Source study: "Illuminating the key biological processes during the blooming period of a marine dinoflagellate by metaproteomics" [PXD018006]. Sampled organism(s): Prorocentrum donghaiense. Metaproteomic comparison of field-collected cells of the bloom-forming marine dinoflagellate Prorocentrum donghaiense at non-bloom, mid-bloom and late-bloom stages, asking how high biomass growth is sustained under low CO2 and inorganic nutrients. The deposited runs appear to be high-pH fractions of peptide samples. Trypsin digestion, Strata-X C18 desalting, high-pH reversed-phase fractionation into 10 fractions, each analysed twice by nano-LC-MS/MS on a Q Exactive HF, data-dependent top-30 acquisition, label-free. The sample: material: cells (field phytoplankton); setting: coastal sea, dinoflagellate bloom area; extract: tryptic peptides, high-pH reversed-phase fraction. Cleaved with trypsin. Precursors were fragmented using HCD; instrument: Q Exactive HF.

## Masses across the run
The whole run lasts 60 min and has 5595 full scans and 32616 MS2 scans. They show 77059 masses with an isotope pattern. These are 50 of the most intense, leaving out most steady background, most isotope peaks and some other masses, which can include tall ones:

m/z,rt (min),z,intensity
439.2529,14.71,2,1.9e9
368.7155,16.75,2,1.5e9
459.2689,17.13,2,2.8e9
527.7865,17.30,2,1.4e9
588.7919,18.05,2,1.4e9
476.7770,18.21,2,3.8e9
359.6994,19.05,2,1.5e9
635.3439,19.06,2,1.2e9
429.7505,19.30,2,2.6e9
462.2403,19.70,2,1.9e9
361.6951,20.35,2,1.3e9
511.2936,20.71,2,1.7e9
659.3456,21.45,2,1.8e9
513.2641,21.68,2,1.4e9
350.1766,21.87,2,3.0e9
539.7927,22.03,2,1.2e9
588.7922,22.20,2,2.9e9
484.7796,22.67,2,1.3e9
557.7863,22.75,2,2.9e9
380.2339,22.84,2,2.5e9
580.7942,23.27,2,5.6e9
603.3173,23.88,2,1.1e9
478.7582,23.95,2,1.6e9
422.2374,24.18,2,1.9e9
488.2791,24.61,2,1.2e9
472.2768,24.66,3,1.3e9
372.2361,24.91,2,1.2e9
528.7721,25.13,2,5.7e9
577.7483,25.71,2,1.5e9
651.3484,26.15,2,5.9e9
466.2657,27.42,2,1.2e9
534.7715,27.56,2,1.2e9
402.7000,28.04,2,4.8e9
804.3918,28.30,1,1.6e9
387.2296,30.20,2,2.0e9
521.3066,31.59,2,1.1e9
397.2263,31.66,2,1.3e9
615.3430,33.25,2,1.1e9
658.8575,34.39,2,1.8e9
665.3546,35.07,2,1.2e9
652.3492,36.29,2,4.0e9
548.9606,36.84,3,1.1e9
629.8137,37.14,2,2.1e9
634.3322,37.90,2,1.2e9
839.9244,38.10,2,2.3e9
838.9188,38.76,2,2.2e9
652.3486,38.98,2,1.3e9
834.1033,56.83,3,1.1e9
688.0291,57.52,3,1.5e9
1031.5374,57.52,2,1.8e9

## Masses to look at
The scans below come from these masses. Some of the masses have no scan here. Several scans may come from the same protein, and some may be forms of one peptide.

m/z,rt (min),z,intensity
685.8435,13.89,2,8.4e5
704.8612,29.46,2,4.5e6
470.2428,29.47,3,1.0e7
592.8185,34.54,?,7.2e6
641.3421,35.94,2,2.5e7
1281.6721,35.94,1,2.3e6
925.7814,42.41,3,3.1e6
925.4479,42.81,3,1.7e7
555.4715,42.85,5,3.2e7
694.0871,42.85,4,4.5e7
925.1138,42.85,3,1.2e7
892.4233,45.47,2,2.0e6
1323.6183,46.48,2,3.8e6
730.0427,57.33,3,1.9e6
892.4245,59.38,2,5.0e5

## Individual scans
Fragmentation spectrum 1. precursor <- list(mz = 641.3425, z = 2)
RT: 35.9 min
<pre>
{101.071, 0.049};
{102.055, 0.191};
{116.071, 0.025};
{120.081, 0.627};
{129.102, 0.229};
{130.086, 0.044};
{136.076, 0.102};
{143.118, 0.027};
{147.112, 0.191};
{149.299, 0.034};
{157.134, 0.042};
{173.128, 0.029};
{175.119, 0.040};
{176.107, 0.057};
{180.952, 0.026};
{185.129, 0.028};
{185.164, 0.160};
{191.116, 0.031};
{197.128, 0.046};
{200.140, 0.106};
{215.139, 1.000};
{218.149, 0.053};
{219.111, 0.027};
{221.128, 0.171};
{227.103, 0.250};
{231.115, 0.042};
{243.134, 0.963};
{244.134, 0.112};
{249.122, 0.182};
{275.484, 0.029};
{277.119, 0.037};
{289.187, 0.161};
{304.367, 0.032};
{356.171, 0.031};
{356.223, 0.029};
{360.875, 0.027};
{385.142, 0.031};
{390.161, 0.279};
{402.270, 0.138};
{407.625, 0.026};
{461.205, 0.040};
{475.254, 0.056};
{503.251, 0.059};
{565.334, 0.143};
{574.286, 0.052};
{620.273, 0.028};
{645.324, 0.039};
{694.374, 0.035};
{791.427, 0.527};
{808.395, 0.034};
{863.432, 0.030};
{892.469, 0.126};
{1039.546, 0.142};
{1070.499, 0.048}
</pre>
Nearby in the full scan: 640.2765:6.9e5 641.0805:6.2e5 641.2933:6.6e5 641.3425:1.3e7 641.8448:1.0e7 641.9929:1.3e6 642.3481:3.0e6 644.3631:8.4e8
Likeliest peptide: LEFTPEYIAAK
P(correct): 99%
Source protein: Transketolase-like pyrimidine-binding domain-containing protein (PCOR1329_LOCUS22205, A0ABN9RN29, Prorocentrum cordatum)
Matched peaks: imm E at 102.055 | imm F at 120.081 | y1-H2O at 129.102 | y1-NH3 at 130.086 | imm Y at 136.076 | y1 at 147.112 | int(IA-CO) at 157.134 | int(IA) at 185.129 | y2-H2O at 200.140 | a2 at 215.139 | y2 at 218.149 | int(FT-CO) at 221.128 | int(PE) at 227.103 | int(FT-H2O) at 231.115 | b2 at 243.134 | int(FT) at 249.122 | int(EF) at 277.119 | y3 at 289.187 | y4 at 402.270 | int(PEYI) at 503.251 | y5 at 565.334 | int(PEYIA) at 574.286 | int(PEYIAA) at 645.324 | y6 at 694.374 | y7 at 791.427 | y8 at 892.469 | y9 at 1039.546

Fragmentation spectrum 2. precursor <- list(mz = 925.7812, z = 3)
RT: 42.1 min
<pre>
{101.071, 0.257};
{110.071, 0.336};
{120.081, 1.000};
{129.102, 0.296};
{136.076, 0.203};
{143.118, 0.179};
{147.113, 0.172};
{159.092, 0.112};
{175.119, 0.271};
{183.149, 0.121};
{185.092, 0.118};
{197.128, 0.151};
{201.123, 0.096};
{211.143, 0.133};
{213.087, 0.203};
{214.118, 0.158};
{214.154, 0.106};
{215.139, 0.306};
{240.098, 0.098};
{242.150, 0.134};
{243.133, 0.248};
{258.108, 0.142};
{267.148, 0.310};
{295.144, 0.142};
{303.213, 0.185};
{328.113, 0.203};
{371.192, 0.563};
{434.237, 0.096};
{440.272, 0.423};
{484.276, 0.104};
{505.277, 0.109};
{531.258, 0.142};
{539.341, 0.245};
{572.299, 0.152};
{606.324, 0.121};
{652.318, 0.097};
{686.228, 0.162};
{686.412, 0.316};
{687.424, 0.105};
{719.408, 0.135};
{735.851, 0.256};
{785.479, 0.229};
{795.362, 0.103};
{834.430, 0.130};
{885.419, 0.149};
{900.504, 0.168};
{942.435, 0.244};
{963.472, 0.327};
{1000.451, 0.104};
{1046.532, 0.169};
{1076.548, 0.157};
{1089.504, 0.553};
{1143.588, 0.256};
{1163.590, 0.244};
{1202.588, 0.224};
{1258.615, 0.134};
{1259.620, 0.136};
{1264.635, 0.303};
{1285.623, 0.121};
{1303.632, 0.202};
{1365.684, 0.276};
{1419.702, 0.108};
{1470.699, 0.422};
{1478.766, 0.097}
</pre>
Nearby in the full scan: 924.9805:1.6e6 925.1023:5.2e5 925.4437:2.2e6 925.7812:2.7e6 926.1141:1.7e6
Likeliest peptide: FFEDKGFGFITPEDGGEDVFVHRK at M+2
P(correct): 90%
Source protein: CSD domain-containing protein (PCOR1329_LOCUS58015, A0ABN9VID6, Prorocentrum cordatum)
Matched peaks: imm H at 110.071 | imm F at 120.081 | y1-H2O at 129.102 | y1 at 147.113 | a2 at 267.148 | b2 at 295.144 | y2 at 303.213 | y3 at 440.272 | y4 at 539.341 | y10(2+) at 572.299 | y5 at 686.412 | y6 at 785.479 | y7 at 900.504 | y10 at 1143.588 | y11 at 1258.615 | y11 iso1 at 1259.620

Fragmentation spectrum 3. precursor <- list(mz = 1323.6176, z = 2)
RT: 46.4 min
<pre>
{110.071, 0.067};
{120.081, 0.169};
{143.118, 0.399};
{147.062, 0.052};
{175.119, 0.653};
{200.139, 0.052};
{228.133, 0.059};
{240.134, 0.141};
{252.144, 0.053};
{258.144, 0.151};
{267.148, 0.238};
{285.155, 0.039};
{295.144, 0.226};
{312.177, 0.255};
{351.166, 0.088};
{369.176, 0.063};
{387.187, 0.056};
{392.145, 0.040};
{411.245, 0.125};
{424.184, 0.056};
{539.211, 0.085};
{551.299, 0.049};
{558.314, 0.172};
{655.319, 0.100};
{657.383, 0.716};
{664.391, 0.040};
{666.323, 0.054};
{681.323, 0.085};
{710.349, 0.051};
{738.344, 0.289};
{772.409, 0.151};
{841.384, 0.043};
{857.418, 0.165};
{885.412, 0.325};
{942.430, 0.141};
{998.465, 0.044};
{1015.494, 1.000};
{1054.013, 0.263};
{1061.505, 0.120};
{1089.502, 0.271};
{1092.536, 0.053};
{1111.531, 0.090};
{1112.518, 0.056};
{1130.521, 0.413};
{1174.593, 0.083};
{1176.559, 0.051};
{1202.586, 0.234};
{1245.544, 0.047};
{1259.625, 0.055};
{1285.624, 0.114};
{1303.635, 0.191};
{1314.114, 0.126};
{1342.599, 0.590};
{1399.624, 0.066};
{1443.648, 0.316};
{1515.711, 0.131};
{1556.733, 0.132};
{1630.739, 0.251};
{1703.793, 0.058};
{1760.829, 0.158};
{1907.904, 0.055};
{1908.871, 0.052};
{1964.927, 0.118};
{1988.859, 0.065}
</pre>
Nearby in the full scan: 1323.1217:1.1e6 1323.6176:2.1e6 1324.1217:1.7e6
Likeliest peptide: FFEDKGFGFITPEDGGEDVFVHR at M+1
P(correct): 98%
Source protein: CSD domain-containing protein (PCOR1329_LOCUS58015, A0ABN9VID6, Prorocentrum cordatum)
Matched peaks: imm H at 110.071 | imm F at 120.081 | y1 at 175.119 | a2 at 267.148 | b2 at 295.144 | y2 at 312.177 | int(FED) at 392.145 | y3 at 411.245 | b3 at 424.184 | b4 at 539.211 | y4 at 558.314 | y5 at 657.383 | y6 at 772.409 | y9-NH3 at 998.465 | y9 at 1015.494 | y19(2+) at 1054.013 | y20(2+) at 1111.531 | y10-H2O at 1112.518 | y10 at 1130.521 | precursor-H2O(2+) at 1314.114 | b13 at 1515.711 | b14 at 1630.739 | b18 at 1988.859

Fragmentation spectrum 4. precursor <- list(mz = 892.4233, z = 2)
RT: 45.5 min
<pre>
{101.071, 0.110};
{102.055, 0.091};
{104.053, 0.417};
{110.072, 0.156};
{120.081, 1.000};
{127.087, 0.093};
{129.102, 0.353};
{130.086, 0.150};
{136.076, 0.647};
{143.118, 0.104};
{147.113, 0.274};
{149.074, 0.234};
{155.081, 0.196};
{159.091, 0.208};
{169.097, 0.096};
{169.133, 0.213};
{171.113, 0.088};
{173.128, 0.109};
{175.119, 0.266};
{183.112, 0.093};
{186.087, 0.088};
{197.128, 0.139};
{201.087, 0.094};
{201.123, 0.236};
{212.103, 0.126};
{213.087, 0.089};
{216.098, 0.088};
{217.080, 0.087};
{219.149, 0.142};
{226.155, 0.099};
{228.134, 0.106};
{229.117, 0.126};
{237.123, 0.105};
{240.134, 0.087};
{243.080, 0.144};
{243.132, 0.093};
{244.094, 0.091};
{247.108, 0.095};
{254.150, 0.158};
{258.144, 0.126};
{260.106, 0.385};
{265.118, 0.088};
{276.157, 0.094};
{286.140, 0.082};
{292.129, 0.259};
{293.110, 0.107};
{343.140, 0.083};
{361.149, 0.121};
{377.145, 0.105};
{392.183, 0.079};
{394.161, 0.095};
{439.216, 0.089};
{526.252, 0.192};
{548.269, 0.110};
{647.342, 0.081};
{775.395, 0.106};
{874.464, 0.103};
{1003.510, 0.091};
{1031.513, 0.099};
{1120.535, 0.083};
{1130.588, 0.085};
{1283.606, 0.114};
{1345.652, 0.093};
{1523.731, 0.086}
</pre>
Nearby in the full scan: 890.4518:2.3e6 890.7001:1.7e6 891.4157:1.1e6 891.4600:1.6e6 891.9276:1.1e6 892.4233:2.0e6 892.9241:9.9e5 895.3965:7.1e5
Likeliest peptide: SGFFGGDIEVQVDTNAK
P(correct): 90%
Source protein: Rieske domain-containing protein (PCOR1329_LOCUS5111, A0ABN9PUA5, Prorocentrum cordatum)
Matched peaks: imm Q at 101.071 | imm E at 102.055 | imm F at 120.081 | y1-H2O at 129.102 | y1-NH3 at 130.086 | y1 at 147.113 | y2-NH3 at 201.123 | int(GDI) at 286.140 | b3 at 292.129 | int(FGGD) at 377.145 | y5 at 548.269 | y6 at 647.342 | y7 at 775.395 | y8 at 874.464 | y9 at 1003.510 | y13 at 1345.652

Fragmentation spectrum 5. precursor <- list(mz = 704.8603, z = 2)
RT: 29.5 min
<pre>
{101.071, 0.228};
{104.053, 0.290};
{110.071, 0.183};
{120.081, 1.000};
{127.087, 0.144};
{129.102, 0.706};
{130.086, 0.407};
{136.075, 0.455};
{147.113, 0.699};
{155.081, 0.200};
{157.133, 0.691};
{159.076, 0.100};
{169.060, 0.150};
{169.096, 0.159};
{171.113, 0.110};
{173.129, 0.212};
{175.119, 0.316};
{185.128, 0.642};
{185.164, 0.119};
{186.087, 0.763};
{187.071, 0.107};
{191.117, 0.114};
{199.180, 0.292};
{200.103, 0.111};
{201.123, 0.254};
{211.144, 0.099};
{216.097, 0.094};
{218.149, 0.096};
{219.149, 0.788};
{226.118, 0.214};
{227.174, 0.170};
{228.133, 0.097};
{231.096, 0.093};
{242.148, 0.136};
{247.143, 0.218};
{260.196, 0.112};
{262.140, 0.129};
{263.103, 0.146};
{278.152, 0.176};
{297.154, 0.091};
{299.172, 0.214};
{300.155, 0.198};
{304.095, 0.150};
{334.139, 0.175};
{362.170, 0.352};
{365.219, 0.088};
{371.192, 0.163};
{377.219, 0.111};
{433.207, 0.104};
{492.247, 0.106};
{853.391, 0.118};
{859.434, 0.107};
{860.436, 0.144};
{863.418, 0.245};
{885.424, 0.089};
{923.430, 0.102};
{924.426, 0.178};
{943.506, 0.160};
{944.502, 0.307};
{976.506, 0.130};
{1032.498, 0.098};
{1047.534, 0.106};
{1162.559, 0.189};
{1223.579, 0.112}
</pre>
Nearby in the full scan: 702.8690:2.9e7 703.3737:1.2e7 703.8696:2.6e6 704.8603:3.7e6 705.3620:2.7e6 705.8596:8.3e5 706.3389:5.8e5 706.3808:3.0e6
Likeliest peptide: VFDALNEKDVMK
P(correct): 99%
Source protein: Glutaredoxin domain-containing protein (PCOR1329_LOCUS70942, A0ABN9WVH4, Prorocentrum cordatum)
Matched peaks: imm M at 104.053 | imm F at 120.081 | y1-H2O at 129.102 | y1-NH3 at 130.086 | y1 at 147.113 | a2 at 219.149 | b2 at 247.143 | y2 at 278.152 | int(ALN) at 299.172 | int(DAL) at 300.155 | int(FDA) at 334.139 | b3 at 362.170 | y3 at 377.219 | b4 at 433.207 | y4 at 492.247 | y7 at 863.418 | y8 at 976.506 | b9 at 1032.498 | y9 at 1047.534 | y10 at 1162.559

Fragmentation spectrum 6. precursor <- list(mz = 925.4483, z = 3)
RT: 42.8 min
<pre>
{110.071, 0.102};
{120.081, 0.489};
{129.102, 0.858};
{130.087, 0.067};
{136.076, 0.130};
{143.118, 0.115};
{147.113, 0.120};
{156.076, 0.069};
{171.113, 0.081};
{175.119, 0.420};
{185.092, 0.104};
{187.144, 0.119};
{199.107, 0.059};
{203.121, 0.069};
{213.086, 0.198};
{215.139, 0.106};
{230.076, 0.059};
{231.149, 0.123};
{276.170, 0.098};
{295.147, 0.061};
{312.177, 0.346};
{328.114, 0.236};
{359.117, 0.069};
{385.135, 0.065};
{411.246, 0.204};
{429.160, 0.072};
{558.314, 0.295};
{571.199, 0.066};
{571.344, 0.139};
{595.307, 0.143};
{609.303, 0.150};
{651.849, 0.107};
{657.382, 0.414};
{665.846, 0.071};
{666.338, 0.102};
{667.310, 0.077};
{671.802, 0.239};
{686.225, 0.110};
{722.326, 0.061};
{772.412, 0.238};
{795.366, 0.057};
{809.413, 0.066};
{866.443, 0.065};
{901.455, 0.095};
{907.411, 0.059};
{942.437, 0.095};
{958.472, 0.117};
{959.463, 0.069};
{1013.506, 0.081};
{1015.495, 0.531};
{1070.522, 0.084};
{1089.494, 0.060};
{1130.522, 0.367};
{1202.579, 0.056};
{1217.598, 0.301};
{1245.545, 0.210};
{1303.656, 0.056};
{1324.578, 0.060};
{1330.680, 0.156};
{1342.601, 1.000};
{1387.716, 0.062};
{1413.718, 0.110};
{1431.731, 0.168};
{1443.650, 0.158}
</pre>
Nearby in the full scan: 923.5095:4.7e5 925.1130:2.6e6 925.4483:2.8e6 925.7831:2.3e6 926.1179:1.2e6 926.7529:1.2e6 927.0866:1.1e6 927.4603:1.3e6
Likeliest peptide: KFFEDKGFGFITPEDGGEDVFVHR at M+1
P(correct): 99%
Source protein: CSD domain-containing protein (PCOR1329_LOCUS58015, A0ABN9VID6, Prorocentrum cordatum)
Matched peaks: imm H at 110.071 | imm F at 120.081 | y1 at 175.119 | int(DGG) at 230.076 | b2 at 276.170 | y2 at 312.177 | int(EDGG) at 359.117 | y3 at 411.246 | y4 at 558.314 | y5 at 657.382 | b5 at 667.310 | y6 at 772.412 | y7 at 901.455 | y8 at 958.472 | y9 at 1015.495 | y10 at 1130.522

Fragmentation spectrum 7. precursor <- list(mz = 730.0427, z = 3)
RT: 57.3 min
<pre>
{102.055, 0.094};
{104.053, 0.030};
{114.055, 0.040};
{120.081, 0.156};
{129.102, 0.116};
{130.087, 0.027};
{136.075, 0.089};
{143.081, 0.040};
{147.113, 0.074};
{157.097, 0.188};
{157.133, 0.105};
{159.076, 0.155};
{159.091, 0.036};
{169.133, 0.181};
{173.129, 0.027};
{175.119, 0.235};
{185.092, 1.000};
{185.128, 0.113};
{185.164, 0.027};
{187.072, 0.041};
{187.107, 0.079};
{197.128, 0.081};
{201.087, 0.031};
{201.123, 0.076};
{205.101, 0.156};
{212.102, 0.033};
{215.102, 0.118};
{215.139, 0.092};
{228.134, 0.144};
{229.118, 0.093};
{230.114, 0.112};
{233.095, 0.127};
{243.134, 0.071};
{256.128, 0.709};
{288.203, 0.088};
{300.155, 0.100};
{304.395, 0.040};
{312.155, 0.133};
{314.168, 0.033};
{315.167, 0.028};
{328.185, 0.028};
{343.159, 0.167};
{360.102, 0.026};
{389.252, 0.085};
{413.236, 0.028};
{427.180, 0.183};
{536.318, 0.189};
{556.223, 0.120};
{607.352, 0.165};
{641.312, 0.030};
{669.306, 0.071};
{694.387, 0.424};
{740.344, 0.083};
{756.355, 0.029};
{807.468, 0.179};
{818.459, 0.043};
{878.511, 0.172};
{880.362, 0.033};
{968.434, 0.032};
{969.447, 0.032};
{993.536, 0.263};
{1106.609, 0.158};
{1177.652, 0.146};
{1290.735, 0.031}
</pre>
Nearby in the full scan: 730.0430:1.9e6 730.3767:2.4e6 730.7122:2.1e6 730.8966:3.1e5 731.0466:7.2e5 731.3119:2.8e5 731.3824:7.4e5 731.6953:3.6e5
Likeliest peptide: [Acetyl]-AAASPVDDEIALDALSAFTIR
P(correct): 99%
Source protein: Transketolase-like pyrimidine-binding domain-containing protein (PCOR1329_LOCUS22205, A0ABN9RN29, Prorocentrum cordatum)
Matched peaks: imm E at 102.055 | b1 at 114.055 | imm F at 120.081 | int(AA) at 143.081 | a2 at 157.097 | int(IA-CO) at 157.133 | int(AS) at 159.076 | int(PV-CO) at 169.133 | int(LS-CO) at 173.129 | y1 at 175.119 | b2 at 185.092 | int(IA) at 185.128 | int(DA) at 187.072 | int(VD-CO) at 187.107 | int(PV) at 197.128 | int(LS) at 201.123 | int(AAS-H2O) at 212.102 | int(VD) at 215.102 | int(TI) at 215.139 | a3 at 228.134 | int(LD) at 229.118 | int(AAS) at 230.114 | int(EI) at 243.134 | b3 at 256.128 | y2 at 288.203 | int(ALD) at 300.155 | int(PVD) at 312.155 | int(EIA) at 314.168 | a4 at 315.167 | b4 at 343.159 | int(DDE) at 360.102 | y3 at 389.252 | int(IALD) at 413.236 | int(PVDD) at 427.180 | y4 at 536.318 | int(PVDDE) at 556.223 | y5 at 607.352 | int(PVDDEI) at 669.306 | y6 at 694.387 | y7 at 807.468 | y8 at 878.511 | b9-H2O at 880.362 | y9 at 993.536 | y10 at 1106.609 | y11 at 1177.652 | y12 at 1290.735

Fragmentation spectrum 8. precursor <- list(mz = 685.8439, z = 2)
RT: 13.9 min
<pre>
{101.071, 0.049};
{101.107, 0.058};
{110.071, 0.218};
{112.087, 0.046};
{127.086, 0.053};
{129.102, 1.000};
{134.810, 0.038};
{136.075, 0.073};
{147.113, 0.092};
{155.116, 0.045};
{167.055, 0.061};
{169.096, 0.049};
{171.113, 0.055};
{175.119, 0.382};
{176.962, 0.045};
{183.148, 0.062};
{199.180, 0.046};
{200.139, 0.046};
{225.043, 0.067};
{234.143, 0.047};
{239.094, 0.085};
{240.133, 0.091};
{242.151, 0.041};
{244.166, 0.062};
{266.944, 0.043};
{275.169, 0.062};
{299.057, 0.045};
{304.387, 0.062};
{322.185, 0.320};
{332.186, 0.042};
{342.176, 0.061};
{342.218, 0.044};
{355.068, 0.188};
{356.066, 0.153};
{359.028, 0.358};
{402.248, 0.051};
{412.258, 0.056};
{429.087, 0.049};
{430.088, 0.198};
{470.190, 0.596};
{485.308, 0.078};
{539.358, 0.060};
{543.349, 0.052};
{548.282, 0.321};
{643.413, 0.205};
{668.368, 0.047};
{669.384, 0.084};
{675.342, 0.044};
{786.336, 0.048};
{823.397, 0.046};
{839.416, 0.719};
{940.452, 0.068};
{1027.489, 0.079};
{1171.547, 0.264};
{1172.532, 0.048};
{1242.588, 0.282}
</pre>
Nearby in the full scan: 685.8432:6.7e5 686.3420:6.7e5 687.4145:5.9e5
Likeliest peptide: KAGSSTPGHPEFR
P(correct): 99%
Source protein: Transketolase-like pyrimidine-binding domain-containing protein (PCOR1329_LOCUS22205, A0ABN9RN29, Prorocentrum cordatum)
Matched peaks: a1 at 101.107 | imm H at 110.071 | imm R-NH3 at 112.087 | y1 at 175.119 | b2 at 200.139 | b3-NH3 at 240.133 | y2 at 322.185 | y4 at 548.282 | b9 at 823.397 | y7 at 839.416 | y8 at 940.452 | y9 at 1027.489 | y11 at 1171.547 | y12 at 1242.588

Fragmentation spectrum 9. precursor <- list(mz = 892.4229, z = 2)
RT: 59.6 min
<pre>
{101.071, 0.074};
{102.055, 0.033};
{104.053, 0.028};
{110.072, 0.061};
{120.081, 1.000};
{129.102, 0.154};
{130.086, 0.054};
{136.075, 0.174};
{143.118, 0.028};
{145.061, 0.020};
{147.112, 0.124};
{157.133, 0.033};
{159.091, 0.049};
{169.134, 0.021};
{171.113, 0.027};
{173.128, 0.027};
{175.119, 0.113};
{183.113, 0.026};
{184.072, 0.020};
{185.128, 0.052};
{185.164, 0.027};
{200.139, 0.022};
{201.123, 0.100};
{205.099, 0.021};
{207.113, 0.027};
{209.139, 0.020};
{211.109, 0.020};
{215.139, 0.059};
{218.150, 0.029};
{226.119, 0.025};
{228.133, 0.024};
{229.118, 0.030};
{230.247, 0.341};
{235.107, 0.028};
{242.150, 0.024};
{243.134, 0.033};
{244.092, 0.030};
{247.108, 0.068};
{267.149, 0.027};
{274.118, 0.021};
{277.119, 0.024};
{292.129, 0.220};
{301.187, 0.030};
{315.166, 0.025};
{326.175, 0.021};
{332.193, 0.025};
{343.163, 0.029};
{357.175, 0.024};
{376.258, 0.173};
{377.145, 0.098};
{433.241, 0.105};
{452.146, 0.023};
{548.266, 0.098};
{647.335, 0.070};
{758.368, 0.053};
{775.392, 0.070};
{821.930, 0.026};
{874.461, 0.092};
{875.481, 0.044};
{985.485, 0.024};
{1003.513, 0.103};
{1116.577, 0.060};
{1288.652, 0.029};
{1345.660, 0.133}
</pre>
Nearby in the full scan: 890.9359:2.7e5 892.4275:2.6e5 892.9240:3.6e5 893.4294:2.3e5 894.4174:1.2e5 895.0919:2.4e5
The same precursor as scan 4, but 14 min later. Recurring here: scan 4's b3, y1, y5, y6, y7, y8, y9 and y13.
Likeliest peptide: SGFFGGDIEVQVDTNAK
P(correct): 90%
Source protein: Rieske domain-containing protein (PCOR1329_LOCUS5111, A0ABN9PUA5, Prorocentrum cordatum)
Matched peaks: imm Q at 101.071 | imm E at 102.055 | imm F at 120.081 | y1-H2O at 129.102 | y1-NH3 at 130.086 | b2 at 145.061 | y1 at 147.112 | y2-H2O at 200.139 | y2-NH3 at 201.123 | int(IE-CO) at 215.139 | y2 at 218.150 | int(VQ) at 228.133 | int(DI) at 229.118 | int(IE) at 243.134 | b3-H2O at 274.118 | b3 at 292.129 | y3-NH3 at 315.166 | y3 at 332.193 | int(QVD) at 343.163 | int(EVQ) at 357.175 | int(FGGD) at 377.145 | y4 at 433.241 | y5 at 548.266 | y6 at 647.335 | y7-NH3 at 758.368 | y7 at 775.392 | y8 at 874.461 | y9-H2O at 985.485 | y9 at 1003.513 | y10 at 1116.577 | y13 at 1345.660

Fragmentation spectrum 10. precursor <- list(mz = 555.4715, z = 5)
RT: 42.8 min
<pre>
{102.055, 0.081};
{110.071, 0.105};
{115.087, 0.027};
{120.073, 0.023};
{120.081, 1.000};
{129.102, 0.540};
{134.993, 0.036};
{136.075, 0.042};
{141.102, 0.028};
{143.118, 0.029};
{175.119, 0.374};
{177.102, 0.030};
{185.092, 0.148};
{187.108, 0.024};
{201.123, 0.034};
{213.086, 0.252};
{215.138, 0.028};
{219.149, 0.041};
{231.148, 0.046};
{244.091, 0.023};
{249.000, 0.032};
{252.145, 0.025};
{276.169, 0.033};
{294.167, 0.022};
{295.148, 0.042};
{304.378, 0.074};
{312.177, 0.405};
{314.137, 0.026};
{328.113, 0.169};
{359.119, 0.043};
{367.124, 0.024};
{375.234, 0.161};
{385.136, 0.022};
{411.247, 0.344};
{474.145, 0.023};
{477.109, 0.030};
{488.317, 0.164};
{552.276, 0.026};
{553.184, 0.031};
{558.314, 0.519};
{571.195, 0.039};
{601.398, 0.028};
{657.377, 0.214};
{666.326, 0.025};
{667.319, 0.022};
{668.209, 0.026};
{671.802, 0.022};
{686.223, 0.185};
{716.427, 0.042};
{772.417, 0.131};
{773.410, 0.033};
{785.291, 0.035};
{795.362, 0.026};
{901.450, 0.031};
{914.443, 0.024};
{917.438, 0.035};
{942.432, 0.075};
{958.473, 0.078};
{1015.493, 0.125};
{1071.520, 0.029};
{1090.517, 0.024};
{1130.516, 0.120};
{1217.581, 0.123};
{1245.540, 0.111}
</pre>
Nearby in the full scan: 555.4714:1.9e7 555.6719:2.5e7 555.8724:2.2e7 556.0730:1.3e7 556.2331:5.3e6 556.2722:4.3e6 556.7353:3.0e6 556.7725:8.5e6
Likeliest peptide: KFFEDKGFGFITPEDGGEDVFVHR
P(correct): 99%
Source protein: CSD domain-containing protein (PCOR1329_LOCUS58015, A0ABN9VID6, Prorocentrum cordatum)
Matched peaks: imm E at 102.055 | imm H at 110.071 | imm F at 120.081 | y1 at 175.119 | int(IT) at 215.138 | int(GGE) at 244.091 | b2 at 276.169 | y2-H2O at 294.167 | y2-NH3 at 295.148 | y2 at 312.177 | int(EDGG) at 359.119 | y3 at 411.247 | b4 at 552.276 | y4 at 558.314 | y5 at 657.377 | y6 at 772.417 | y7 at 901.450 | y8 at 958.473 | y9 at 1015.493 | y10 at 1130.516

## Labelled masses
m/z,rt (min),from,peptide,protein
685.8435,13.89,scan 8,KAGSSTPGHPEFR,Transketolase-like pyrimidine-binding domain-containing protein (A0ABN9RN29)
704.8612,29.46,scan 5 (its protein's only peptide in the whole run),VFDALNEKDVMK,Glutaredoxin domain-containing protein (A0ABN9WVH4) (rests on one peptide)
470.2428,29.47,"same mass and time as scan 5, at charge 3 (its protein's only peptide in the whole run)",VFDALNEKDVMK,Glutaredoxin domain-containing protein (A0ABN9WVH4) (rests on one peptide)
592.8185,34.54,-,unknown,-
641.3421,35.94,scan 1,LEFTPEYIAAK,Transketolase-like pyrimidine-binding domain-containing protein (A0ABN9RN29)
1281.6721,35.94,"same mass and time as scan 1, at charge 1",LEFTPEYIAAK,Transketolase-like pyrimidine-binding domain-containing protein (A0ABN9RN29)
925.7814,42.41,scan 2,FFEDKGFGFITPEDGGEDVFVHRK at M+2,CSD domain-containing protein (A0ABN9VID6)
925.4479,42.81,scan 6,KFFEDKGFGFITPEDGGEDVFVHR at M+1,CSD domain-containing protein (A0ABN9VID6)
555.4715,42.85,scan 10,KFFEDKGFGFITPEDGGEDVFVHR,CSD domain-containing protein (A0ABN9VID6)
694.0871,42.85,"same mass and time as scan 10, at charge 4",KFFEDKGFGFITPEDGGEDVFVHR,CSD domain-containing protein (A0ABN9VID6)
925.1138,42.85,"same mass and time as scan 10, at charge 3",KFFEDKGFGFITPEDGGEDVFVHR,CSD domain-containing protein (A0ABN9VID6)
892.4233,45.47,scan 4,SGFFGGDIEVQVDTNAK,Rieske domain-containing protein (A0ABN9PUA5)
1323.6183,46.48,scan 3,FFEDKGFGFITPEDGGEDVFVHR at M+1,CSD domain-containing protein (A0ABN9VID6)
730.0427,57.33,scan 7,[Acetyl]-AAASPVDDEIALDALSAFTIR,Transketolase-like pyrimidine-binding domain-containing protein (A0ABN9RN29)
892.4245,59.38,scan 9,SGFFGGDIEVQVDTNAK,Rieske domain-containing protein (A0ABN9PUA5)

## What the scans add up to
- Scans 1, 7 and 8: 3 peptides of Transketolase-like pyrimidine-binding domain-containing protein (PCOR1329_LOCUS22205, A0ABN9RN29, Prorocentrum cordatum). These scans cover residues 2-22, 107-119 and 794-804 of its 809 residues.
- Scans 2, 3, 6 and 10: 3 peptides of CSD domain-containing protein (PCOR1329_LOCUS58015, A0ABN9VID6, Prorocentrum cordatum). These scans cover residues 221-245 of its 313 residues.